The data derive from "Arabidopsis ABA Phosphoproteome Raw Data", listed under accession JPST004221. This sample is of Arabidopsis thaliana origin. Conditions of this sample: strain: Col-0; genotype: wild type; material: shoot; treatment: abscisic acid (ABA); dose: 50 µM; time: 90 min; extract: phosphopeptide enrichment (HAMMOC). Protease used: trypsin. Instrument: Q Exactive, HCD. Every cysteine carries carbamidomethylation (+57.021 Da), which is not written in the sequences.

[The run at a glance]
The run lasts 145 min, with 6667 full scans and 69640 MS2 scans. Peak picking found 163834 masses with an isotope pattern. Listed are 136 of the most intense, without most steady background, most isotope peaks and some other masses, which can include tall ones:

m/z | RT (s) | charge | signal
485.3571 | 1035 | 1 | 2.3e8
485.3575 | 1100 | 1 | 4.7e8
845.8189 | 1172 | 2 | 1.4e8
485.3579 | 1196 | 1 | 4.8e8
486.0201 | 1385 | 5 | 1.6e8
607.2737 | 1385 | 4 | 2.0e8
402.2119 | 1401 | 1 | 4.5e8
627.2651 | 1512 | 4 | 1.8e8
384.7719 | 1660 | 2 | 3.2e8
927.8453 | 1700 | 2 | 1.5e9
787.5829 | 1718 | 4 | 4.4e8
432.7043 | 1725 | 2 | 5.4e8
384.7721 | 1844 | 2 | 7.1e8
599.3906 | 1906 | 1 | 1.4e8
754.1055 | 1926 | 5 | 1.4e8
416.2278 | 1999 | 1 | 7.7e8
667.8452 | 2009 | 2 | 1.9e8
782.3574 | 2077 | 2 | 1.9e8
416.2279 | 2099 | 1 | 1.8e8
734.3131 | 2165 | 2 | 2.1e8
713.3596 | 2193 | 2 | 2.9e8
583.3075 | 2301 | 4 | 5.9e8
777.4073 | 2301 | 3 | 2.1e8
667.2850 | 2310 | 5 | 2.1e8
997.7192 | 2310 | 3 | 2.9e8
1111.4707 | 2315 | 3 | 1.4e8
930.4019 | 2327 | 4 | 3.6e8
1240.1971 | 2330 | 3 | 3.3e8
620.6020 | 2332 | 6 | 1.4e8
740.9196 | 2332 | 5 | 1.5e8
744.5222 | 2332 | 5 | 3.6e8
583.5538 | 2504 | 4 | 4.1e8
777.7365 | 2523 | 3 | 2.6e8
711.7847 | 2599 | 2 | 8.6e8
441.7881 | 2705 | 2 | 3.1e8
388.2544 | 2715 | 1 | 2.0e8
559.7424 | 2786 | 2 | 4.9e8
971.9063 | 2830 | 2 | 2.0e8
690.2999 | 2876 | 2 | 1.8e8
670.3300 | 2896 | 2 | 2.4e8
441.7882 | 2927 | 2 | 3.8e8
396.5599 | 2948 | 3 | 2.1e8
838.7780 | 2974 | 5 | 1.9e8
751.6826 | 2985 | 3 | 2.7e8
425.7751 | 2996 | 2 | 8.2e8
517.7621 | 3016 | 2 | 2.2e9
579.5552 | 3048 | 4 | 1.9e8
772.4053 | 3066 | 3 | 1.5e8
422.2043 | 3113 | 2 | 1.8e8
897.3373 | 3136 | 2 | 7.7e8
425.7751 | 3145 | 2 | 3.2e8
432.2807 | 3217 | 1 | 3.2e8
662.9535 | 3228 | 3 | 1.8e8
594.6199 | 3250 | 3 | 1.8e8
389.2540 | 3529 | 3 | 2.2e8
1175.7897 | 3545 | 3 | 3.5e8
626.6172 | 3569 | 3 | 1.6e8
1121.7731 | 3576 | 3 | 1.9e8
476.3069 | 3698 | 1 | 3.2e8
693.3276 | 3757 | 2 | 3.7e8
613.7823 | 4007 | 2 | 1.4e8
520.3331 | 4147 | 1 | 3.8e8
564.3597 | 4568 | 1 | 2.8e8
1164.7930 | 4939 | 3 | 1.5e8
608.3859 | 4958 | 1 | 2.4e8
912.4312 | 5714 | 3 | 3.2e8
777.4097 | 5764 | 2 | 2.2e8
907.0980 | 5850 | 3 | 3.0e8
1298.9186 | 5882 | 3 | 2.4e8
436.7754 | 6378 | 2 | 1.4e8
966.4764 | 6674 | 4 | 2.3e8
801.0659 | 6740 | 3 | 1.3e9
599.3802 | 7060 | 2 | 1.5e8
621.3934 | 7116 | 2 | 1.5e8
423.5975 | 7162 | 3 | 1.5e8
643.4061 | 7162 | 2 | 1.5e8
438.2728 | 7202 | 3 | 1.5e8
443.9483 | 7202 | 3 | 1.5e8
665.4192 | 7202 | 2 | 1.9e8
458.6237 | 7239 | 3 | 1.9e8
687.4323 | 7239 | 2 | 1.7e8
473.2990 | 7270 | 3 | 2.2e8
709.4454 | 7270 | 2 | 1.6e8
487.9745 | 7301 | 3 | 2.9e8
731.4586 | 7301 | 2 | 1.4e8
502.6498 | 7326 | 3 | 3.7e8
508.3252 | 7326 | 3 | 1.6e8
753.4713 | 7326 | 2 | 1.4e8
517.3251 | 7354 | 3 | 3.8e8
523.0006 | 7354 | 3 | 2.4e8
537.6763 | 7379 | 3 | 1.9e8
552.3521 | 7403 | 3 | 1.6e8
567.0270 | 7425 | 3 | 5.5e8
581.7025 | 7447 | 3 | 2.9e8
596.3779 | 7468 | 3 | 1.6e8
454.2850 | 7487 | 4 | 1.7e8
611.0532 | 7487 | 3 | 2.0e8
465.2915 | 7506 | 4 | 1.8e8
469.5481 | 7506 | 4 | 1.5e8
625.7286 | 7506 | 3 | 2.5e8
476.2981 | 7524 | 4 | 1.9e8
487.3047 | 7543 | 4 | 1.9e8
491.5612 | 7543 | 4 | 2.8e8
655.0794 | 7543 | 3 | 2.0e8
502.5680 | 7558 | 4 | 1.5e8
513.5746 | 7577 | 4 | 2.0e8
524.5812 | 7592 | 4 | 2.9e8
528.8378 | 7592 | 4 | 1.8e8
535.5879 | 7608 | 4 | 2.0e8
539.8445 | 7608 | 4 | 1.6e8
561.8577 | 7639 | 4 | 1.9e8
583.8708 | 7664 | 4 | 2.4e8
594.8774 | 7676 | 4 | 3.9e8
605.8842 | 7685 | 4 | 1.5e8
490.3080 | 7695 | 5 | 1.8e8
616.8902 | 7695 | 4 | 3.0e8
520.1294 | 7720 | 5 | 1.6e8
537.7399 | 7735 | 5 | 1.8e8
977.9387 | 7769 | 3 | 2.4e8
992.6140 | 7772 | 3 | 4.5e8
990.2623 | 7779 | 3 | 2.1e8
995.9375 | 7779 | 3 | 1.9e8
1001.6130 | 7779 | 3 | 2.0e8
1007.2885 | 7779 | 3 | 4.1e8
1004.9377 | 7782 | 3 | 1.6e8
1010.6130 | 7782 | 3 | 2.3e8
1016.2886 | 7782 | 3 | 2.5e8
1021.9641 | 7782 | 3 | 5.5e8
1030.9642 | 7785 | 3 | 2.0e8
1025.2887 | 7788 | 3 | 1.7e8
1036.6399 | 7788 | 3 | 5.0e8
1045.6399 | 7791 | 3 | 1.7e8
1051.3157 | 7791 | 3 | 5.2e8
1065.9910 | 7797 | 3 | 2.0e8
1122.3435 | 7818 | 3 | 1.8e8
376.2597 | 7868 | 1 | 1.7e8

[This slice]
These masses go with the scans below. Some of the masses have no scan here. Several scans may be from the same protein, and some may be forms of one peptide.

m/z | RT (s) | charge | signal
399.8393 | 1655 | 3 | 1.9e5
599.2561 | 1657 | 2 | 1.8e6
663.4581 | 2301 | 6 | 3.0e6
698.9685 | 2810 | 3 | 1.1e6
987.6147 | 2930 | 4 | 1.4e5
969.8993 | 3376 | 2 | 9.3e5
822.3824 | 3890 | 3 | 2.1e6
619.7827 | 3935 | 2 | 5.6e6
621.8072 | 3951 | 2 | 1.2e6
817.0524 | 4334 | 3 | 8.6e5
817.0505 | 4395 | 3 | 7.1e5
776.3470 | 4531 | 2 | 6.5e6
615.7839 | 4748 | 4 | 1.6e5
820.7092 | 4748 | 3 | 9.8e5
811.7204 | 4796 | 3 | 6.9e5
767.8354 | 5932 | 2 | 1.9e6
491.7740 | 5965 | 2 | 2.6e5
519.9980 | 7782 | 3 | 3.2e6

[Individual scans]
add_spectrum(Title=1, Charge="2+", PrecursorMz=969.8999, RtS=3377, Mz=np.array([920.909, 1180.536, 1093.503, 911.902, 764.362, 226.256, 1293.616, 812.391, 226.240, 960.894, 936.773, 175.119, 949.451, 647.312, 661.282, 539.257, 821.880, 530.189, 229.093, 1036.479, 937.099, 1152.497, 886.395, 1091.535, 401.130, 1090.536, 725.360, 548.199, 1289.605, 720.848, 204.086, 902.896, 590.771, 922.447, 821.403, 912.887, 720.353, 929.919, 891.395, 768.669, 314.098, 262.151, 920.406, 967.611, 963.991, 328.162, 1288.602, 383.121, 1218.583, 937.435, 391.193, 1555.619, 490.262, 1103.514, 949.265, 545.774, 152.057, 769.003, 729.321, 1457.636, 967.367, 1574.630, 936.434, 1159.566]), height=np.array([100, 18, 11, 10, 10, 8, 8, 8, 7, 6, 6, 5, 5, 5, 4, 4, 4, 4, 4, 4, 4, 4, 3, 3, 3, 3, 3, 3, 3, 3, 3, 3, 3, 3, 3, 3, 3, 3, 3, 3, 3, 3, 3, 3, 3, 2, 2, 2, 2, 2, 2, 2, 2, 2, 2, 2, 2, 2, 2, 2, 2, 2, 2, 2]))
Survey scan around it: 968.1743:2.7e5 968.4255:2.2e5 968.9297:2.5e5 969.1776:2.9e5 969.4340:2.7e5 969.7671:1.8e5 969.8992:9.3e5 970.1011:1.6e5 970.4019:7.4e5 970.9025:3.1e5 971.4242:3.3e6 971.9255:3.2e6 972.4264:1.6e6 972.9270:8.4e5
Shortlist:
- S[Phospho]EDSFLSGSHSSVNYSR [high, 99%]
Peak assignments:
  175.119 y1
  262.151 y2
  314.098 b3-H3PO4
  401.130 b4-H3PO4
  539.257 y4
  548.199 b5-H3PO4
  590.771 y11(2+)
  647.312 y12(2+)
  661.282 b6-H3PO4
  720.848 y13(2+)
  725.360 y6
  764.362 y14(2+)
  812.391 y7
  821.880 y15(2+)
  886.395 y16(2+)
  920.909 prec-H3PO4(2+)
  949.451 y8
  960.894 prec-H2O(2+)
  1036.479 y9
  1093.503 y10
  1180.536 y11
  1293.616 y12

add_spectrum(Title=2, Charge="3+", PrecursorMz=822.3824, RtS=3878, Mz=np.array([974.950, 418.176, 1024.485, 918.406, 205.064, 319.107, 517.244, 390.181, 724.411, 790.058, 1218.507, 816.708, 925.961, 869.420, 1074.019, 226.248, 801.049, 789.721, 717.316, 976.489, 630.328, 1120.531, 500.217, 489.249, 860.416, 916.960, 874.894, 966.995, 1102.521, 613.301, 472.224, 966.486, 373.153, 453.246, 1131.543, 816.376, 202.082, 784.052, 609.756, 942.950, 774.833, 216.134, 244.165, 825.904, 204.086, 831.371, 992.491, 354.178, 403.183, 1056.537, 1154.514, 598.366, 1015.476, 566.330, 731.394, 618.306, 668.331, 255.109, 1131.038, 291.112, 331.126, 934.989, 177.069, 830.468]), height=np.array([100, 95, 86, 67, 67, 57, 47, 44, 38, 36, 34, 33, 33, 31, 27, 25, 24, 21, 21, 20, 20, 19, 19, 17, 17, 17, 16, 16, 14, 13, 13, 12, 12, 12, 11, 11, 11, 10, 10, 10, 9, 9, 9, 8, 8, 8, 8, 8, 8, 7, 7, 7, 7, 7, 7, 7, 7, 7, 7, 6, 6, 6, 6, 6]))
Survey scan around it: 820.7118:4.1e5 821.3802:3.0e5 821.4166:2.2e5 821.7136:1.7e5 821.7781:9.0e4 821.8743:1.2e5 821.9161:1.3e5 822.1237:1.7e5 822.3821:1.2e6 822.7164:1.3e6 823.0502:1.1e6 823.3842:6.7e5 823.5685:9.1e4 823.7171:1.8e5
Shortlist:
- M[Oxidation]GNVVISSLDSKPGM[Oxidation]SQS[Phospho]SSTLK [very low, 25%]
- M[Oxidation]GNVVISSLDSKPGM[Oxidation]SQSS[Phospho]STLK [very low, 25%]
- M[Oxidation]GNVVISSLDSKPGM[Oxidation]SQSSS[Phospho]TLK [very low, 15%]
- M[Oxidation]GNVVISSLDSKPGM[Oxidation]S[Phospho]QSSSTLK [very low, 15%]
Peak assignments (top candidate):
  177.069 a2
  205.064 b2
  216.134 int(SK)
  255.109 b3-CH4SO
  291.112 a3
  319.107 b3
  354.178 b4-CH4SO
  390.181 a4
  403.183 int(SSLD)
  418.176 b4
  453.246 b5-CH4SO
  489.249 a5
  500.217 b5-NH3
  517.244 b5
  566.330 b6-CH4SO
  609.756 y11(2+)
  613.301 b6-NH3
  630.328 b6
  668.331 y13-H3PO4(2+)
  717.316 y13(2+)
  774.833 y14(2+)
  789.721 prec-H3PO4(3+)
  790.058 prec-H3PO4(3+) M+1
  801.049 prec-CH4SO(3+)
  816.376 prec-H2O(3+)
  816.708 prec-NH3(3+)
  825.904 y16-H3PO4(2+)
  831.371 y15(2+)
  869.420 y17-H3PO4(2+)
  874.894 y16(2+)
  918.406 y17(2+)
  925.961 y18-H3PO4(2+)
  942.950 y18-CH4SO(2+)
  974.950 y18(2+)
  992.491 y19-CH4SO(2+)
  1015.476 b10-NH3
  1024.485 y19(2+)
  1074.019 y20(2+)
  1120.531 y11-H3PO4
  1131.038 y21(2+)
  1131.543 y21(2+) M+1
  1154.514 y11-CH4SO
  1218.507 y11

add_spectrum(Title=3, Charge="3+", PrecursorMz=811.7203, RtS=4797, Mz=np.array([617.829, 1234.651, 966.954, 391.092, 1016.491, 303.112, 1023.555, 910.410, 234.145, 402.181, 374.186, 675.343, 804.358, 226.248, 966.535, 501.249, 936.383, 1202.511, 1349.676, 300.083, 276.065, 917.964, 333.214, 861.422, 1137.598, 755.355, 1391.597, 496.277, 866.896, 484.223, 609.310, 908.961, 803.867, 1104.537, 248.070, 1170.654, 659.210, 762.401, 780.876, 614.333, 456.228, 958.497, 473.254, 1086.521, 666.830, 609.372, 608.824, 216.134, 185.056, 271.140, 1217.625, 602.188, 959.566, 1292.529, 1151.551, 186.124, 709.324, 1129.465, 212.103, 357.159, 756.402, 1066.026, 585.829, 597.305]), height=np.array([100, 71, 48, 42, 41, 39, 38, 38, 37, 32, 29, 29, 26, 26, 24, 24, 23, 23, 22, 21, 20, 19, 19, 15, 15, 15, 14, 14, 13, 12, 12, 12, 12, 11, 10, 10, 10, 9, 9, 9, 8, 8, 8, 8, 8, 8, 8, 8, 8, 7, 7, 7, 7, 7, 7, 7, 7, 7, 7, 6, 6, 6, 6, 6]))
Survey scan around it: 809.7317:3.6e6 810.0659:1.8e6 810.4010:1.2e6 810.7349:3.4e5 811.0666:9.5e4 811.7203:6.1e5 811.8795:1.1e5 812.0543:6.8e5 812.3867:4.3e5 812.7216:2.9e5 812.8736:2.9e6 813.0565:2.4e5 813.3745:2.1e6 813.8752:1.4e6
Shortlist:
- MGNVVISSLDSKPGMS[Phospho]QSSSTLK [very low, 30%]
- MGNVVISSLDSKPGMSQS[Phospho]SSTLK [very low, 25%]
- MGNVVISSLDSKPGMSQSS[Phospho]STLK [very low, 15%]
- MGNVVISSLDSKPGMSQSSS[Phospho]TLK [very low, 10%]
Peak assignments (top candidate):
  271.140 int(GNV)
  303.112 b3
  374.186 a4
  402.181 b4
  473.254 a5
  484.223 b5-NH3
  501.249 b5
  597.305 b6-NH3
  614.333 b6
  709.324 y13(2+)
  861.422 y17-H3PO4(2+)
  866.896 y16(2+)
  910.410 y17(2+)
  917.964 y18-H3PO4(2+)
  966.954 y18(2+)
  1066.026 y20(2+)
  1086.521 b11-NH3
  1104.537 y11-H3PO4
  1151.551 y22(2+)
  1202.511 y11

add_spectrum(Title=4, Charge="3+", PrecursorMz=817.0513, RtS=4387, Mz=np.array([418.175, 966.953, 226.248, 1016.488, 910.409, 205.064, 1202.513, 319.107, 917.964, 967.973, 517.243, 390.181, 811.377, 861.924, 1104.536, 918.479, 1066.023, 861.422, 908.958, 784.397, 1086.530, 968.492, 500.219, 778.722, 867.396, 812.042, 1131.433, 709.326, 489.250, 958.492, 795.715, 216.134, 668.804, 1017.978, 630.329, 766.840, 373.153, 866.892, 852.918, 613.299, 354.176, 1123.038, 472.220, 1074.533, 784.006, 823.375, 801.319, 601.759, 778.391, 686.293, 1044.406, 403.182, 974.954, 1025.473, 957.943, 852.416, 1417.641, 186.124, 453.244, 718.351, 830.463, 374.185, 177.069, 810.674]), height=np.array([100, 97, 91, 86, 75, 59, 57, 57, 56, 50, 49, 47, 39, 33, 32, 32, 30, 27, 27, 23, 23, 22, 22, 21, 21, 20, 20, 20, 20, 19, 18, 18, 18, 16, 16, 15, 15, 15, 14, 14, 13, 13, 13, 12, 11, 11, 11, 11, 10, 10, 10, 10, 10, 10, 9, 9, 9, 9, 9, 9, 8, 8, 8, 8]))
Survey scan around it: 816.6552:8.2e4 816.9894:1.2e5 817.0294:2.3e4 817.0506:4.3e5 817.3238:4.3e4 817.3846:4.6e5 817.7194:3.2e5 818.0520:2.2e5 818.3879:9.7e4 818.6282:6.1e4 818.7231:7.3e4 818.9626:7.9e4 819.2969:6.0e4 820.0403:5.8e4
Shortlist:
- M[Oxidation]GNVVISSLDSKPGMSQS[Phospho]SSTLK [very low, 25%]
- M[Oxidation]GNVVISSLDSKPGMS[Phospho]QSSSTLK [very low, 25%]
- M[Oxidation]GNVVISSLDSKPGMSQSS[Phospho]STLK [very low, 20%]
- M[Oxidation]GNVVISSLDSKPGMSQSSS[Phospho]TLK [very low, 15%]
Peak assignments (top candidate):
  177.069 a2
  205.064 b2
  216.134 int(SK)
  319.107 b3
  354.176 b4-CH4SO
  373.153 int(PGMS)
  390.181 a4
  403.182 int(SSLD)
  418.175 b4
  453.244 b5-CH4SO
  489.250 a5
  500.219 b5-NH3
  517.243 b5
  601.759 y11(2+)
  613.299 b6-NH3
  630.329 b6
  709.326 y13(2+)
  766.840 y14(2+)
  784.397 prec-H3PO4(3+)
  795.715 prec-CH4SO(3+)
  811.377 prec-NH3(3+)
  823.375 y15(2+)
  861.422 y17-H3PO4(2+)
  861.924 y17-H3PO4(2+) M+1
  866.892 y16(2+)
  867.396 y16(2+) M+1
  910.409 y17(2+)
  917.964 y18-H3PO4(2+)
  957.943 y18-H2O(2+)
  966.953 y18(2+)
  1016.488 y19(2+)
  1066.023 y20(2+)
  1104.536 y11-H3PO4
  1123.038 y21(2+)
  1202.513 y11
  1417.641 y13

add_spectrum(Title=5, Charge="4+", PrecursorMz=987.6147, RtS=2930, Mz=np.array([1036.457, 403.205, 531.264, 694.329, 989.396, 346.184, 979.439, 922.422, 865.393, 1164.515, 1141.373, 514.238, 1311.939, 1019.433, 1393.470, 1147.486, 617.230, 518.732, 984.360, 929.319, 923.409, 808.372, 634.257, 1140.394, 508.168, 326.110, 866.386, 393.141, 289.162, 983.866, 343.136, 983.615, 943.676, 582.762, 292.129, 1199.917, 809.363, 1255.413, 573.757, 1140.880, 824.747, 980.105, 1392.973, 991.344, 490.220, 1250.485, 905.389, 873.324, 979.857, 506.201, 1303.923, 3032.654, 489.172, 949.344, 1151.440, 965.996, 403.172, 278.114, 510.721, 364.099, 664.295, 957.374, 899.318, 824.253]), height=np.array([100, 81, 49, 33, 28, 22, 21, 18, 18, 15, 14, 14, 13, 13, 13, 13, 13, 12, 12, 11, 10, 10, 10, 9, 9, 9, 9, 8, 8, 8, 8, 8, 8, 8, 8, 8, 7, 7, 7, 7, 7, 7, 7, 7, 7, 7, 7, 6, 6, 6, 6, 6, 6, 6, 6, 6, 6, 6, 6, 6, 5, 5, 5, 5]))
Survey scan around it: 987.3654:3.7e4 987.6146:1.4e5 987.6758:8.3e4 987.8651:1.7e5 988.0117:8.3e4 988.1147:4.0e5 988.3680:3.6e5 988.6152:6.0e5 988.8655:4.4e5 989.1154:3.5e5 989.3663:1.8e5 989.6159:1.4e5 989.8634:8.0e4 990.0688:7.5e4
Shortlist: unknown

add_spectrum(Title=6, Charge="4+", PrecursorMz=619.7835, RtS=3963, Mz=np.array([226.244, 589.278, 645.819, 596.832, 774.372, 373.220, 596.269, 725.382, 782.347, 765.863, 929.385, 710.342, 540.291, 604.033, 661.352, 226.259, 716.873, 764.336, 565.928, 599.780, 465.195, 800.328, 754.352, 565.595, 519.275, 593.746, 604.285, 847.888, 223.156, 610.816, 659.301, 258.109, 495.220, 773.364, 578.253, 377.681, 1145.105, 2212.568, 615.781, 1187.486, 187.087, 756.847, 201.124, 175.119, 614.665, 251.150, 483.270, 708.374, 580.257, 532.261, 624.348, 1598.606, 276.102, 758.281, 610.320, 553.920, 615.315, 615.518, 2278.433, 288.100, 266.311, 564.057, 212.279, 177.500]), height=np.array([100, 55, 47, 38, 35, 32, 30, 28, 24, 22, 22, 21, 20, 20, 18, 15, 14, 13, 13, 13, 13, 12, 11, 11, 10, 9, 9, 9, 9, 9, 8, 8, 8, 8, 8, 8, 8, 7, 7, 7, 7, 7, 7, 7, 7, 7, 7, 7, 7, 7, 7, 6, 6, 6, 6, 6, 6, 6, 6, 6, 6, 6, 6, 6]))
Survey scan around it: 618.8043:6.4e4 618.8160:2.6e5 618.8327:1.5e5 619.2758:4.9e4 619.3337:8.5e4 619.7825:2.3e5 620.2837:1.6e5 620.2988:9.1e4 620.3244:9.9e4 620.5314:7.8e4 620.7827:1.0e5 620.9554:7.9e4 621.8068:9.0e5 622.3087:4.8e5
Shortlist:
- HIEDTWM[Oxidation]QELNANRPAT[Phospho]PTR [high, 99%]
Peak assignments:
  175.119 y1
  223.156 a2
  251.150 b2
  258.109 int(QE)
  276.102 int(M[Oxidation]Q)
  373.220 y3
  465.195 b7(2+)
  483.270 y9-H3PO4(2+)
  495.220 b4
  532.261 y9(2+)
  540.291 y10-H3PO4(2+)
  565.595 y14(3+)
  565.928 y14(3+) M+1
  578.253 b5-H2O
  589.278 y10(2+)
  593.746 b9(2+)
  596.269 b5
  596.832 y11-H3PO4(2+)
  624.348 y6-H3PO4
  645.819 y11(2+)
  661.352 y12-H3PO4(2+)
  710.342 y12(2+)
  725.382 y13-H3PO4(2+)
  754.352 a6
  764.336 b6-H2O
  765.863 y13-NH3(2+)
  774.372 y13(2+)
  782.347 b6
  847.888 y14(2+)
  929.385 b7

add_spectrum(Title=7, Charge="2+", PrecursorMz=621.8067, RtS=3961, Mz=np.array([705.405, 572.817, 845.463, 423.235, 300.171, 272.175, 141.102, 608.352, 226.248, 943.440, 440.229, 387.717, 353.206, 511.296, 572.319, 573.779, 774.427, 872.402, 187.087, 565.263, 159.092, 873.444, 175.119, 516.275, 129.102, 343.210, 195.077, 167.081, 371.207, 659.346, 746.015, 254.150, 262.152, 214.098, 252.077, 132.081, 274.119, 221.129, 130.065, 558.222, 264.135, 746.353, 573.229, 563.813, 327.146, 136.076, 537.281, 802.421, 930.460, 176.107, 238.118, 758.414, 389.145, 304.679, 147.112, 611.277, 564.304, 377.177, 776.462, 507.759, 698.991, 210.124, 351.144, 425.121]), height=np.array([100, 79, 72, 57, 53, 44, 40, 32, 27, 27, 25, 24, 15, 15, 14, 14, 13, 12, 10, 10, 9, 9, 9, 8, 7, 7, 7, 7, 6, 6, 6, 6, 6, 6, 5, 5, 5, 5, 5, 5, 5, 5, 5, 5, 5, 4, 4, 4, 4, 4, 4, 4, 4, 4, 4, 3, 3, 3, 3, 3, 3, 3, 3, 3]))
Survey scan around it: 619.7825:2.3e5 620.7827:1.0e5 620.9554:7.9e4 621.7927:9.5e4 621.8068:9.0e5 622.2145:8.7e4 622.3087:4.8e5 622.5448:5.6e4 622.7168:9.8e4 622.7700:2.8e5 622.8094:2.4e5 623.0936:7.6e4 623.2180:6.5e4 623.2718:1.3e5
Shortlist:
- LWAS[Phospho]PPPAAPR [high, 99%]
Peak assignments:
  159.092 imm W
  175.119 y1
  272.175 y2
  300.171 b2
  304.679 y6(2+)
  343.210 y3
  353.206 y7(2+)
  371.207 b3
  387.717 y8-H3PO4(2+)
  423.235 y9-H3PO4(2+)
  425.121 int(WAS[Phospho])
  440.229 b4-H3PO4
  511.296 y5
  516.275 y10-H3PO4(2+)
  537.281 b5-H3PO4
  565.263 y10(2+)
  572.817 prec-H3PO4(2+)
  608.352 y6
  705.405 y7
  774.427 y8-H3PO4
  802.421 b8-H3PO4
  845.463 y9-H3PO4
  872.402 y8
  943.440 y9

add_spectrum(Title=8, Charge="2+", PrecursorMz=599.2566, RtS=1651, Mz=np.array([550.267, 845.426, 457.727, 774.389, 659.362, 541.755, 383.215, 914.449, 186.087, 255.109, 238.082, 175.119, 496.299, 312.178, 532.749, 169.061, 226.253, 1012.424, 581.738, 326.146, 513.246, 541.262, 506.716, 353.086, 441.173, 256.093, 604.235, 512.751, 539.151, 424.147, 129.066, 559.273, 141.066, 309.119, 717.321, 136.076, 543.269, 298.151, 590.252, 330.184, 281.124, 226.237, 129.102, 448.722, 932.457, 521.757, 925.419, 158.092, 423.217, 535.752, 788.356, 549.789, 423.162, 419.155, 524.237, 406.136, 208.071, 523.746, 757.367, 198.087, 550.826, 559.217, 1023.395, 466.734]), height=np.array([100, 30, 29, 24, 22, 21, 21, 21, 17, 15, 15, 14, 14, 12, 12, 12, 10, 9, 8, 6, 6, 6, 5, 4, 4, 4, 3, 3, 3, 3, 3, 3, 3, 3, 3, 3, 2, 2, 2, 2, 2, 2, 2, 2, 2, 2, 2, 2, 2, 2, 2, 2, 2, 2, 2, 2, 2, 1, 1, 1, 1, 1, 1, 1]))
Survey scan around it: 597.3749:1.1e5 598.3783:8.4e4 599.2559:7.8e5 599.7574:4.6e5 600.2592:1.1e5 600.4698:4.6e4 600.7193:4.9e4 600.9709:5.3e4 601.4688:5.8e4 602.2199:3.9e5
Shortlist:
- GQS[Phospho]ADYLAHR [high, 99%]
Peak assignments:
  136.076 imm Y
  158.092 a2
  169.061 b2-NH3
  175.119 y1
  186.087 b2
  255.109 b3-H3PO4
  312.178 y2
  326.146 b4-H3PO4
  330.184 y5(2+)
  353.086 b3
  383.215 y3
  423.217 y7(2+)
  441.173 b5-H3PO4
  457.727 y8-H3PO4(2+)
  496.299 y4
  506.716 y8(2+)
  521.757 y9-H3PO4(2+)
  539.151 b5
  550.267 prec-H3PO4(2+)
  590.252 prec-H2O(2+)
  604.235 b6-H3PO4
  659.362 y5
  717.321 b7-H3PO4
  757.367 y6-NH3
  774.389 y6
  788.356 b8-H3PO4
  845.426 y7
  914.449 y8-H3PO4
  925.419 b9-H3PO4
  1012.424 y8
  1023.395 b9

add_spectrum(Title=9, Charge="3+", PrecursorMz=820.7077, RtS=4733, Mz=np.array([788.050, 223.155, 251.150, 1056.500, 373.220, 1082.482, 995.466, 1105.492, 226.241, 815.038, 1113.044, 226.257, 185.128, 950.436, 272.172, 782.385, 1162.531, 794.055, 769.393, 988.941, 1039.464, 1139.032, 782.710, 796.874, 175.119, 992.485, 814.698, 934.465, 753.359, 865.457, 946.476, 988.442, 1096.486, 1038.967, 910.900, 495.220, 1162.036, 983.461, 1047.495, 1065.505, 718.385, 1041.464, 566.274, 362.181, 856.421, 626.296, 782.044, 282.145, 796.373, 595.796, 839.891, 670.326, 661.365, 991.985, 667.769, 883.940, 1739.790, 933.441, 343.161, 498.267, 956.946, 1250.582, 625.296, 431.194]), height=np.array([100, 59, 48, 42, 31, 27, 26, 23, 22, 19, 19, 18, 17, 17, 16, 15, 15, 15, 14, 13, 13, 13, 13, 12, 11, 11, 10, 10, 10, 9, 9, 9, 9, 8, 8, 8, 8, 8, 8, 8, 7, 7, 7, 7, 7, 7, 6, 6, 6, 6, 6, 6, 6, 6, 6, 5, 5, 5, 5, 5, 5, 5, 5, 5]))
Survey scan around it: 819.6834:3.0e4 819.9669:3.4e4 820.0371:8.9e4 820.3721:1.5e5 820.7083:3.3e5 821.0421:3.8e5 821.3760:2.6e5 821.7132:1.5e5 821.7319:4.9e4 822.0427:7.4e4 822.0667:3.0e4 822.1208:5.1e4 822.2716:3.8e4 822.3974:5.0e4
Compared with scan 6, this peptide measures about 16.00 Da lighter. The peaks in common include that scan's b2, b4, y1 and y3. Moved by the same mass, divided by the ion's charge: that scan's y14(2+) to 839.891.
Shortlist:
- HIEDTWMQELNANRPAT[Phospho]PTR [high, 98%]
Peak assignments:
  175.119 y1
  223.155 a2
  251.150 b2
  362.181 b3-H2O
  373.220 y3
  495.220 b4
  788.050 prec-H3PO4(3+)
  814.698 prec-H2O(3+)
  815.038 prec-NH3(3+)
  839.891 y14(2+)
  883.940 y15-H3PO4(2+)
  934.465 y16-H3PO4(2+)
  983.461 y16(2+)
  991.985 y17-H3PO4(2+)
  992.485 y17-H3PO4(2+) M+1
  995.466 b17-H3PO4(2+)
  1056.500 y18-H3PO4(2+)
  1096.486 y18-H2O(2+)
  1105.492 y18(2+)
  1113.044 y19-H3PO4(2+)
  1162.036 y19(2+)
  1162.531 y19(2+) M+1

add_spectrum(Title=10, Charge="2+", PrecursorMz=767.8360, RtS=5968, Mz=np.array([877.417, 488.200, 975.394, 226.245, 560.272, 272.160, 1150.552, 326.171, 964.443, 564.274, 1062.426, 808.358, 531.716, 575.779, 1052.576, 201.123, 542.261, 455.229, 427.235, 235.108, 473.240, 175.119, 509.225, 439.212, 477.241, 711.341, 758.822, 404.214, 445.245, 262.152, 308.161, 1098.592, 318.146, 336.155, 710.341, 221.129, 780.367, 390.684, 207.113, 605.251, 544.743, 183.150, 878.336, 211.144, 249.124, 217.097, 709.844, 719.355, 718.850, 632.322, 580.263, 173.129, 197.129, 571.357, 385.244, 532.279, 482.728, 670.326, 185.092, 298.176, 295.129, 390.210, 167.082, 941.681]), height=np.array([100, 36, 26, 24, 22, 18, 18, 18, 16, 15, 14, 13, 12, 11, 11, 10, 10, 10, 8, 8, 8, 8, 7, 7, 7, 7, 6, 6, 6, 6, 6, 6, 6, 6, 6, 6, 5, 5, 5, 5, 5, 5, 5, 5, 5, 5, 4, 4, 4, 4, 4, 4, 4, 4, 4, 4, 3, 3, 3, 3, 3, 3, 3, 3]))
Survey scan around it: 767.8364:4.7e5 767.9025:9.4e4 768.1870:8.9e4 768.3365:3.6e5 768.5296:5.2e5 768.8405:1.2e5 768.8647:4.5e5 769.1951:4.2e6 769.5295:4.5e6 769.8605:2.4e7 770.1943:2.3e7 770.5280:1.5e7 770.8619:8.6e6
Shortlist:
- [Gln->pyro-Glu]-QLTFSPS[Phospho]FSSQSR [high, 99%]
Peak assignments:
  167.082 int(SP-H2O)
  175.119 y1
  185.092 int(SP)
  197.129 a2
  207.113 b2-H2O
  217.097 int(FS-H2O)
  221.129 int(TF-CO)
  235.108 int(FS)
  249.124 int(TF)
  262.152 y2
  298.176 a3
  308.161 b3-H2O
  318.146 int(TFS-H2O)
  326.171 b3
  336.155 int(TFS)
  390.210 y3
  390.684 y7-H3PO4(2+)
  439.212 y8-H3PO4(2+)
  445.245 a4
  455.229 b4-H2O
  473.240 b4
  477.241 y4
  482.728 y9-H3PO4(2+)
  488.200 y8(2+)
  531.716 y9(2+)
  532.279 a5
  542.261 b5-H2O
  560.272 b5
  564.274 y5
  605.251 y10(2+)
  711.341 y6
  718.850 prec-H3PO4(2+)
  719.355 prec-H3PO4(2+) M+1
  758.822 prec-H2O(2+)
  780.367 y7-H3PO4
  877.417 y8-H3PO4
  878.336 y7
  964.443 y9-H3PO4
  975.394 y8
  1062.426 y9

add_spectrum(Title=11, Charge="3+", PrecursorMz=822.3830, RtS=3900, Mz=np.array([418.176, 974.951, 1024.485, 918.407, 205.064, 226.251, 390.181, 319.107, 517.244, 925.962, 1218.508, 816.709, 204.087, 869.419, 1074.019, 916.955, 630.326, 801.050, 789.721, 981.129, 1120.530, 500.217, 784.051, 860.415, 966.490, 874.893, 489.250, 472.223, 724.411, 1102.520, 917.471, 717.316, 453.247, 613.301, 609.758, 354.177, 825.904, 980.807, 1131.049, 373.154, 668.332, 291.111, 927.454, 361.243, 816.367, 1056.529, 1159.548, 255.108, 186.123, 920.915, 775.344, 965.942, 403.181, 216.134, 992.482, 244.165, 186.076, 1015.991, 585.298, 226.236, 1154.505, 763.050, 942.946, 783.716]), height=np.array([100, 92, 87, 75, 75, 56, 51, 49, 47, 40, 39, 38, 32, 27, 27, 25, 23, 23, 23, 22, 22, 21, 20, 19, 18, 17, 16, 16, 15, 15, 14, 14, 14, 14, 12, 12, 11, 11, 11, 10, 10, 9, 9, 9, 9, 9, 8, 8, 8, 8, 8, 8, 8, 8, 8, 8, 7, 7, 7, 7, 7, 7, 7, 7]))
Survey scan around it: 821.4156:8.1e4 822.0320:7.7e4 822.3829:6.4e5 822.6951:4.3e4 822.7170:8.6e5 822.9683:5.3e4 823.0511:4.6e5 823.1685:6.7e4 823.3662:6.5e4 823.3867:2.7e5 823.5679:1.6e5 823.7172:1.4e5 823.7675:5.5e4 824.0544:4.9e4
Shortlist:
- M[Oxidation]GNVVISSLDSKPGM[Oxidation]SQS[Phospho]SSTLK [very low, 35%]
- M[Oxidation]GNVVISSLDSKPGM[Oxidation]SQSS[Phospho]STLK [very low, 25%]
- M[Oxidation]GNVVISSLDSKPGM[Oxidation]S[Phospho]QSSSTLK [very low, 20%]
- M[Oxidation]GNVVISSLDSKPGM[Oxidation]SQSSS[Phospho]TLK [very low, 15%]
Peak assignments (top candidate):
  205.064 b2
  216.134 int(SK)
  255.108 b3-CH4SO
  291.111 a3
  319.107 b3
  354.177 b4-CH4SO
  361.243 y3
  390.181 a4
  403.181 int(SSLD)
  418.176 b4
  453.247 b5-CH4SO
  489.250 a5
  500.217 b5-NH3
  517.244 b5
  609.758 y11(2+)
  613.301 b6-NH3
  630.326 b6
  668.332 y13-H3PO4(2+)
  717.316 y13(2+)
  789.721 prec-H3PO4(3+)
  801.050 prec-CH4SO(3+)
  816.709 prec-NH3(3+)
  825.904 y16-H3PO4(2+)
  869.419 y17-H3PO4(2+)
  874.893 y16(2+)
  917.471 b9
  918.407 y17(2+)
  925.962 y18-H3PO4(2+)
  942.946 y18-CH4SO(2+)
  965.942 y18-H2O(2+)
  974.951 y18(2+)
  992.482 y19-CH4SO(2+)
  1024.485 y19(2+)
  1074.019 y20(2+)
  1120.530 y11-H3PO4
  1131.049 y21(2+)
  1154.505 y11-CH4SO
  1159.548 y22(2+)
  1218.508 y11

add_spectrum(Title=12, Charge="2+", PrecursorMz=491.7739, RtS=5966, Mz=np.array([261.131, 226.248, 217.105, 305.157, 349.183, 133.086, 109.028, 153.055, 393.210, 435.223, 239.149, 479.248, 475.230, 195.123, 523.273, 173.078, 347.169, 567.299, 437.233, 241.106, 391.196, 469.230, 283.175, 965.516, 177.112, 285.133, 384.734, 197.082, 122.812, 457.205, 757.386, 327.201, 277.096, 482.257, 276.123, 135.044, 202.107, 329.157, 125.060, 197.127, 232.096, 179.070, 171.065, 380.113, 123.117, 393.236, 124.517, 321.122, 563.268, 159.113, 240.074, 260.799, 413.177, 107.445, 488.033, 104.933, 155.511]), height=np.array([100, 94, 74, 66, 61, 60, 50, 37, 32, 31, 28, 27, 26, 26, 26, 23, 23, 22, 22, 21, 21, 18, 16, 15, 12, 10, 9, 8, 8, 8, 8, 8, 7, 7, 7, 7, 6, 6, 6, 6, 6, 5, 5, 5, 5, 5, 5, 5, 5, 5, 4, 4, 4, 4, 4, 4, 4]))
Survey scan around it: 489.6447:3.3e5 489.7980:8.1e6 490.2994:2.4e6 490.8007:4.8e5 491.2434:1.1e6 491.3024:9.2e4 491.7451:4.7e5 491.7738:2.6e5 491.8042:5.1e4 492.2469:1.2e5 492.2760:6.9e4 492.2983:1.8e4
Shortlist: unassigned

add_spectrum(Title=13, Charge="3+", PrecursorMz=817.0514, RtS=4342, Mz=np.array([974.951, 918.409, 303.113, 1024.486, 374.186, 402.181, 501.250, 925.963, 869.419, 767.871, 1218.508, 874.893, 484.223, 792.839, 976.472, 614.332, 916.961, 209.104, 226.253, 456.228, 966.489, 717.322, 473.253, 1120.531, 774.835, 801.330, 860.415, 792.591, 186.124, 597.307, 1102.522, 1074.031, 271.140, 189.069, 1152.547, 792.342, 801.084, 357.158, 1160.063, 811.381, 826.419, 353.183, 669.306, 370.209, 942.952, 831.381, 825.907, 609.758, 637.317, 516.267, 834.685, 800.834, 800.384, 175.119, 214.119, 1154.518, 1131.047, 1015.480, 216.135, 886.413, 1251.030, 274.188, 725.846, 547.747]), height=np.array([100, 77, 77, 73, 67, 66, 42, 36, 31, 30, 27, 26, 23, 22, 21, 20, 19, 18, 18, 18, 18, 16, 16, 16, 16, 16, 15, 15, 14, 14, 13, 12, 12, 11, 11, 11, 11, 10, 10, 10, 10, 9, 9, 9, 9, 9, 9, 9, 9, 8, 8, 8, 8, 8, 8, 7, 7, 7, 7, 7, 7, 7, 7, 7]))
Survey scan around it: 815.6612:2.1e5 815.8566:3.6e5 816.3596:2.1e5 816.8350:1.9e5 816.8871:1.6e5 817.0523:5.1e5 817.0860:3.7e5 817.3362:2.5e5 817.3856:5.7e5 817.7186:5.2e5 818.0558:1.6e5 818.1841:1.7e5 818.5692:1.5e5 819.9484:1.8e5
Shortlist:
- MGNVVISSLDSKPGM[Oxidation]SQS[Phospho]SSTLK [very low, 25%]
- MGNVVISSLDSKPGM[Oxidation]SQSS[Phospho]STLK [very low, 20%]
- MGNVVISSLDSKPGM[Oxidation]S[Phospho]QSSSTLK [very low, 20%]
- MGNVVISSLDSKPGM[Oxidation]SQSSS[Phospho]TLK [very low, 15%]
Peak assignments (top candidate):
  186.124 int(NV-CO)
  189.069 b2
  214.119 int(NV)
  216.135 int(SK)
  271.140 int(GNV)
  303.113 b3
  370.209 int(GNVV)
  374.186 a4
  402.181 b4
  473.253 a5
  484.223 b5-NH3
  501.250 b5
  597.307 b6-NH3
  609.758 y11(2+)
  614.332 b6
  717.322 y13(2+)
  725.846 y14-H3PO4(2+)
  774.835 y14(2+)
  811.381 prec-NH3(3+)
  825.907 y16-H3PO4(2+)
  831.381 y15(2+)
  869.419 y17-H3PO4(2+)
  874.893 y16(2+)
  886.413 y17-CH4SO(2+)
  918.409 y17(2+)
  925.963 y18-H3PO4(2+)
  942.952 y18-CH4SO(2+)
  974.951 y18(2+)
  1015.480 y19-H2O(2+)
  1024.486 y19(2+)
  1120.531 y11-H3PO4
  1131.047 y21(2+)
  1154.518 y11-CH4SO
  1218.508 y11

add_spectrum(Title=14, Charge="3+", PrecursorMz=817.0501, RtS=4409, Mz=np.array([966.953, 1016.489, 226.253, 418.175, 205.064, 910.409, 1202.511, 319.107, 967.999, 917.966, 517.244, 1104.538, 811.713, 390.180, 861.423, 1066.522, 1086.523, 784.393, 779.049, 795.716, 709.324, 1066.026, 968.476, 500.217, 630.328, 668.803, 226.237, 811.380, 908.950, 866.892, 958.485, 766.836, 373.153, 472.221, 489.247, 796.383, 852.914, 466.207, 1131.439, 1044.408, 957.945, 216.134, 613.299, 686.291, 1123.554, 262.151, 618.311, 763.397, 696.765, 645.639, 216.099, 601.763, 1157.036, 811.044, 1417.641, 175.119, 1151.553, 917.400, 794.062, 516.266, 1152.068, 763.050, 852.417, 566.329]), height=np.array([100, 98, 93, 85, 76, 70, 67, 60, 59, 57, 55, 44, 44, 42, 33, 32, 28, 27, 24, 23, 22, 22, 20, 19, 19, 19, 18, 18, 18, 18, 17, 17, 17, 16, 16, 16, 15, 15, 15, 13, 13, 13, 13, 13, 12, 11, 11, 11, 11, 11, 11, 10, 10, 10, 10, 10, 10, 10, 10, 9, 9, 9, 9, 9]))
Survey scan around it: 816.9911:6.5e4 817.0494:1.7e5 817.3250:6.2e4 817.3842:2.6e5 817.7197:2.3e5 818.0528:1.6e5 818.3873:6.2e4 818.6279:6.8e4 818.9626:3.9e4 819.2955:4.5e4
Shortlist:
- M[Oxidation]GNVVISSLDSKPGMSQS[Phospho]SSTLK [very low, 35%]
- M[Oxidation]GNVVISSLDSKPGMSQSS[Phospho]STLK [very low, 25%]
- M[Oxidation]GNVVISSLDSKPGMS[Phospho]QSSSTLK [very low, 20%]
- M[Oxidation]GNVVISSLDSKPGMSQSSS[Phospho]TLK [very low, 15%]
Peak assignments (top candidate):
  205.064 b2
  216.099 int(SQ)
  216.134 int(SK)
  319.107 b3
  373.153 int(PGMS)
  390.180 a4
  418.175 b4
  489.247 a5
  500.217 b5-NH3
  517.244 b5
  566.329 b6-CH4SO
  601.763 y11(2+)
  613.299 b6-NH3
  630.328 b6
  709.324 y13(2+)
  766.836 y14(2+)
  784.393 prec-H3PO4(3+)
  795.716 prec-CH4SO(3+)
  811.044 prec-H2O(3+)
  811.380 prec-NH3(3+)
  811.713 prec-NH3(3+) M+1
  861.423 y17-H3PO4(2+)
  866.892 y16(2+)
  910.409 y17(2+)
  917.400 y8
  917.966 y18-H3PO4(2+)
  957.945 y18-H2O(2+)
  966.953 y18(2+)
  1016.489 y19(2+)
  1066.026 y20(2+)
  1066.522 y20(2+) M+1
  1104.538 y11-H3PO4
  1151.553 y22(2+)
  1202.511 y11
  1417.641 y13

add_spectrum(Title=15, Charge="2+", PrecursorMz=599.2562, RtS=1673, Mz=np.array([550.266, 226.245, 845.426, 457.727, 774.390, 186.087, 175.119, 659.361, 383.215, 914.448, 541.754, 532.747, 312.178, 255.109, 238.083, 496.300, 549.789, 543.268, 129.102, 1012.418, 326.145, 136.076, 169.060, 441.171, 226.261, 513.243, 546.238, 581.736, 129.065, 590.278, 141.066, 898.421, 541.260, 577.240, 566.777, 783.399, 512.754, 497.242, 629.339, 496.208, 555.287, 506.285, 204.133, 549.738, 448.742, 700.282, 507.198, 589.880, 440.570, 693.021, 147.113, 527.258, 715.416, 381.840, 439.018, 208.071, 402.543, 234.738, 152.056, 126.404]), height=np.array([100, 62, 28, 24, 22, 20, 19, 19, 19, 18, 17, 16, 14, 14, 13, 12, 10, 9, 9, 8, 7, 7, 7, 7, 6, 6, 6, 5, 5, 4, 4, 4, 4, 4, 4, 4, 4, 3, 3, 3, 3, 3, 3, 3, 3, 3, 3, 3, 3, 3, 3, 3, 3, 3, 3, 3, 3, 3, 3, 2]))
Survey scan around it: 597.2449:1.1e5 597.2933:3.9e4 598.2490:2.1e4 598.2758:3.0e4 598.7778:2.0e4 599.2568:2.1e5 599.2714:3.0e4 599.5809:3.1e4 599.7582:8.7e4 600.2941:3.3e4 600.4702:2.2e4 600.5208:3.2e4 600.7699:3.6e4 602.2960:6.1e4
The same precursor as scan 8 and at about the same time. The peaks in common include that scan's y1, y2, y3, y4, y5, y6, y7 and y8.
Shortlist:
- GQS[Phospho]ADYLAHR [high, 99%]
Peak assignments:
  136.076 imm Y
  169.060 b2-NH3
  175.119 y1
  186.087 b2
  255.109 b3-H3PO4
  312.178 y2
  326.145 b4-H3PO4
  383.215 y3
  441.171 b5-H3PO4
  457.727 y8-H3PO4(2+)
  496.300 y4
  550.266 prec-H3PO4(2+)
  659.361 y5
  774.390 y6
  845.426 y7
  914.448 y8-H3PO4
  1012.418 y8

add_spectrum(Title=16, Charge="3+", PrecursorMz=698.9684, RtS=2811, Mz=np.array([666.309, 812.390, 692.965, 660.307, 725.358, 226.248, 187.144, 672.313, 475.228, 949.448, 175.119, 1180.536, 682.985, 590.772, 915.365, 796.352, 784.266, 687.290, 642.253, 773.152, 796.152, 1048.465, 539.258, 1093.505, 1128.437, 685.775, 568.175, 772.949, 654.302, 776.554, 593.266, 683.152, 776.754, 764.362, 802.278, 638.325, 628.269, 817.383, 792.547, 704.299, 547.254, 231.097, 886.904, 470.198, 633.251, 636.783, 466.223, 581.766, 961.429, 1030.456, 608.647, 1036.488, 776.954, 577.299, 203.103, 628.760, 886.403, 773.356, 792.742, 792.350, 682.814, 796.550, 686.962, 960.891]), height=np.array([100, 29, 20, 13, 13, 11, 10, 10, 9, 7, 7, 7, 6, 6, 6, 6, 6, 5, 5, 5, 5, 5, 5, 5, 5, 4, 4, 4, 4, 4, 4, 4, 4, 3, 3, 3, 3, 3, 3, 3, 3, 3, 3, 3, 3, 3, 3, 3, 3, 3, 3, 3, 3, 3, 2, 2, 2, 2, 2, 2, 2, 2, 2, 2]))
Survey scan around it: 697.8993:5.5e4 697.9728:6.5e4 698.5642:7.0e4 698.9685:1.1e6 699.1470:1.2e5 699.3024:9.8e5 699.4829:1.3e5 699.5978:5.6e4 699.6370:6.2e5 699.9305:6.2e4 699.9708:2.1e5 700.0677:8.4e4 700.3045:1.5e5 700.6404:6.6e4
Compared with scan 1, this peptide measures about 156.10 Da heavier. Recurring here: that scan's y7, y8, y9, y10, y11, y11(2+), y14(2+) and y16(2+).
Shortlist:
- RS[Phospho]EDSFLSGSHSSVNYSR [high, 99%]
Peak assignments:
  175.119 y1
  466.223 y8-H2O(2+)
  470.198 b4-H3PO4
  475.228 y8(2+)
  539.258 y4
  547.254 y10(2+)
  568.175 b4
  581.766 y11-H2O(2+)
  590.772 y11(2+)
  593.266 b11-H3PO4(2+)
  633.251 b11-H2O(2+)
  636.783 b12-H3PO4(2+)
  638.325 y5
  642.253 b11(2+)
  666.309 prec-H3PO4(3+)
  685.775 b12(2+)
  692.965 prec-H2O(3+)
  704.299 b6-H3PO4
  725.358 y6
  764.362 y14(2+)
  784.266 b6-H2O
  802.278 b6
  812.390 y7
  817.383 b7-H3PO4
  886.403 y16(2+)
  886.904 y16(2+) M+1
  915.365 b7
  949.448 y8
  960.891 b17(2+)
  961.429 b9-H3PO4
  1036.488 y9
  1048.465 b10-H3PO4
  1093.505 y10
  1128.437 b10-H2O
  1180.536 y11

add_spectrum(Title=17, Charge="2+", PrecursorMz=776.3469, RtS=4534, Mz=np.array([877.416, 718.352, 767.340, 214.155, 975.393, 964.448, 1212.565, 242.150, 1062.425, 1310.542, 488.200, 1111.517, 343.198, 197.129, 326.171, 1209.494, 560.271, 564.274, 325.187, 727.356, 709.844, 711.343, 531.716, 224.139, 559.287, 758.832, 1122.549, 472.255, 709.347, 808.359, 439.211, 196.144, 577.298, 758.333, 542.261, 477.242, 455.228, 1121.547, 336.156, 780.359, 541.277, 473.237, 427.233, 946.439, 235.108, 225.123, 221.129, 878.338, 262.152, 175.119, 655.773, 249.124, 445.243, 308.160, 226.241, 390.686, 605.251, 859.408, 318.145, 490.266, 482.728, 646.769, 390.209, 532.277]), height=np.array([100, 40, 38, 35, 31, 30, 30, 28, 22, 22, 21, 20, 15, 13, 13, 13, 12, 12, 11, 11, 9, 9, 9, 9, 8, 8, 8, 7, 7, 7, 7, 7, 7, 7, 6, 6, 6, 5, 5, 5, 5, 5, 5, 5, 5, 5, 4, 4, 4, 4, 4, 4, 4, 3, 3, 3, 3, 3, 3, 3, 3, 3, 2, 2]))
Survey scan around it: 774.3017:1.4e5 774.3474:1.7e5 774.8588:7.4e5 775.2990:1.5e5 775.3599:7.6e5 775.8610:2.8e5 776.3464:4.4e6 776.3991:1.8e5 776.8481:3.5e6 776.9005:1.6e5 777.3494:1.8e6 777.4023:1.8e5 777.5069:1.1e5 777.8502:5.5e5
Against scan 10, this peptide measures about 17.02 Da heavier. Recurring here: scan 10's y5, y6, y7, y8, y8(2+), y9, y9(2+) and y10(2+). Shifted by that mass: scan 10's b3 to 343.198, b4 to 490.266, b5 to 577.298.
Shortlist:
- QLTFSPS[Phospho]FSSQSR [high, 99%]
Peak assignments:
  175.119 y1
  214.155 a2
  221.129 int(TF-CO)
  224.139 b2-H2O
  225.123 b2-NH3
  235.108 int(FS)
  242.150 b2
  249.124 int(TF)
  262.152 y2
  318.145 int(TFS-H2O)
  325.187 b3-H2O
  326.171 b3-NH3
  336.156 int(TFS)
  343.198 b3
  390.209 y3
  390.686 y7-H3PO4(2+)
  439.211 y8-H3PO4(2+)
  472.255 b4-H2O
  473.237 b4-NH3
  477.242 y4
  482.728 y9-H3PO4(2+)
  488.200 y8(2+)
  490.266 b4
  531.716 y9(2+)
  559.287 b5-H2O
  560.271 b5-NH3
  564.274 y5
  577.298 b5
  605.251 y10(2+)
  646.769 y11-H2O(2+)
  655.773 y11(2+)
  711.343 y6
  727.356 prec-H3PO4(2+)
  767.340 prec-H2O(2+)
  780.359 y7-H3PO4
  877.416 y8-H3PO4
  878.338 y7
  964.448 y9-H3PO4
  975.393 y8
  1062.425 y9
  1111.517 y10-H3PO4
  1209.494 y10
  1212.565 y11-H3PO4
  1310.542 y11

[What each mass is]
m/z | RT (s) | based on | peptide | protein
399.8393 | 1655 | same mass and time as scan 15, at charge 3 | GQS[Phospho]ADYLAHR | HEN4
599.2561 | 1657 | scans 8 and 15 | GQS[Phospho]ADYLAHR | HEN4
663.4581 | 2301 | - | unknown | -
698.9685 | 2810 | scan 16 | RS[Phospho]EDSFLSGSHSSVNYSR | HEN4
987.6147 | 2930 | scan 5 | unknown | -
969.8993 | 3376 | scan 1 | S[Phospho]EDSFLSGSHSSVNYSR | HEN4
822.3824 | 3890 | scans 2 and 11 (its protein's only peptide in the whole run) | M[Oxidation]GNVVISSLDSKPGM[Oxidation]SQS[Phospho]SSTLK (site uncertain) | SRPK4 (rests on one peptide)
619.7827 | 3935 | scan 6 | HIEDTWM[Oxidation]QELNANRPAT[Phospho]PTR | BSL2
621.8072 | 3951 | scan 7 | LWAS[Phospho]PPPAAPR | HEN4
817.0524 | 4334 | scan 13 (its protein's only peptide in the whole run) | MGNVVISSLDSKPGM[Oxidation]SQS[Phospho]SSTLK (site uncertain) | SRPK4 (rests on one peptide)
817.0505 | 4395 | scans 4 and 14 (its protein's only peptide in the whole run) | M[Oxidation]GNVVISSLDSKPGMSQS[Phospho]SSTLK (site uncertain) | SRPK4 (rests on one peptide)
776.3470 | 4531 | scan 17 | QLTFSPS[Phospho]FSSQSR | DCAF1
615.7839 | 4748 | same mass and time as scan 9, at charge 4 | HIEDTWMQELNANRPAT[Phospho]PTR | BSL2
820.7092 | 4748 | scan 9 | HIEDTWMQELNANRPAT[Phospho]PTR | BSL2
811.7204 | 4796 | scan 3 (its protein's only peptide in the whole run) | MGNVVISSLDSKPGMS[Phospho]QSSSTLK (site uncertain) | SRPK4 (rests on one peptide)
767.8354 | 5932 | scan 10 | [Gln->pyro-Glu]-QLTFSPS[Phospho]FSSQSR | DCAF1
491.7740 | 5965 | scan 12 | unknown | -
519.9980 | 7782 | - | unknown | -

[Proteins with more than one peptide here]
- Scans 1, 7, 8, 15 and 16: 4 peptides of KH domain-containing protein HEN4 (HEN4, F4KDN0). These scans cover residues 406-415, 669-686 and 736-746 of its 857 residues.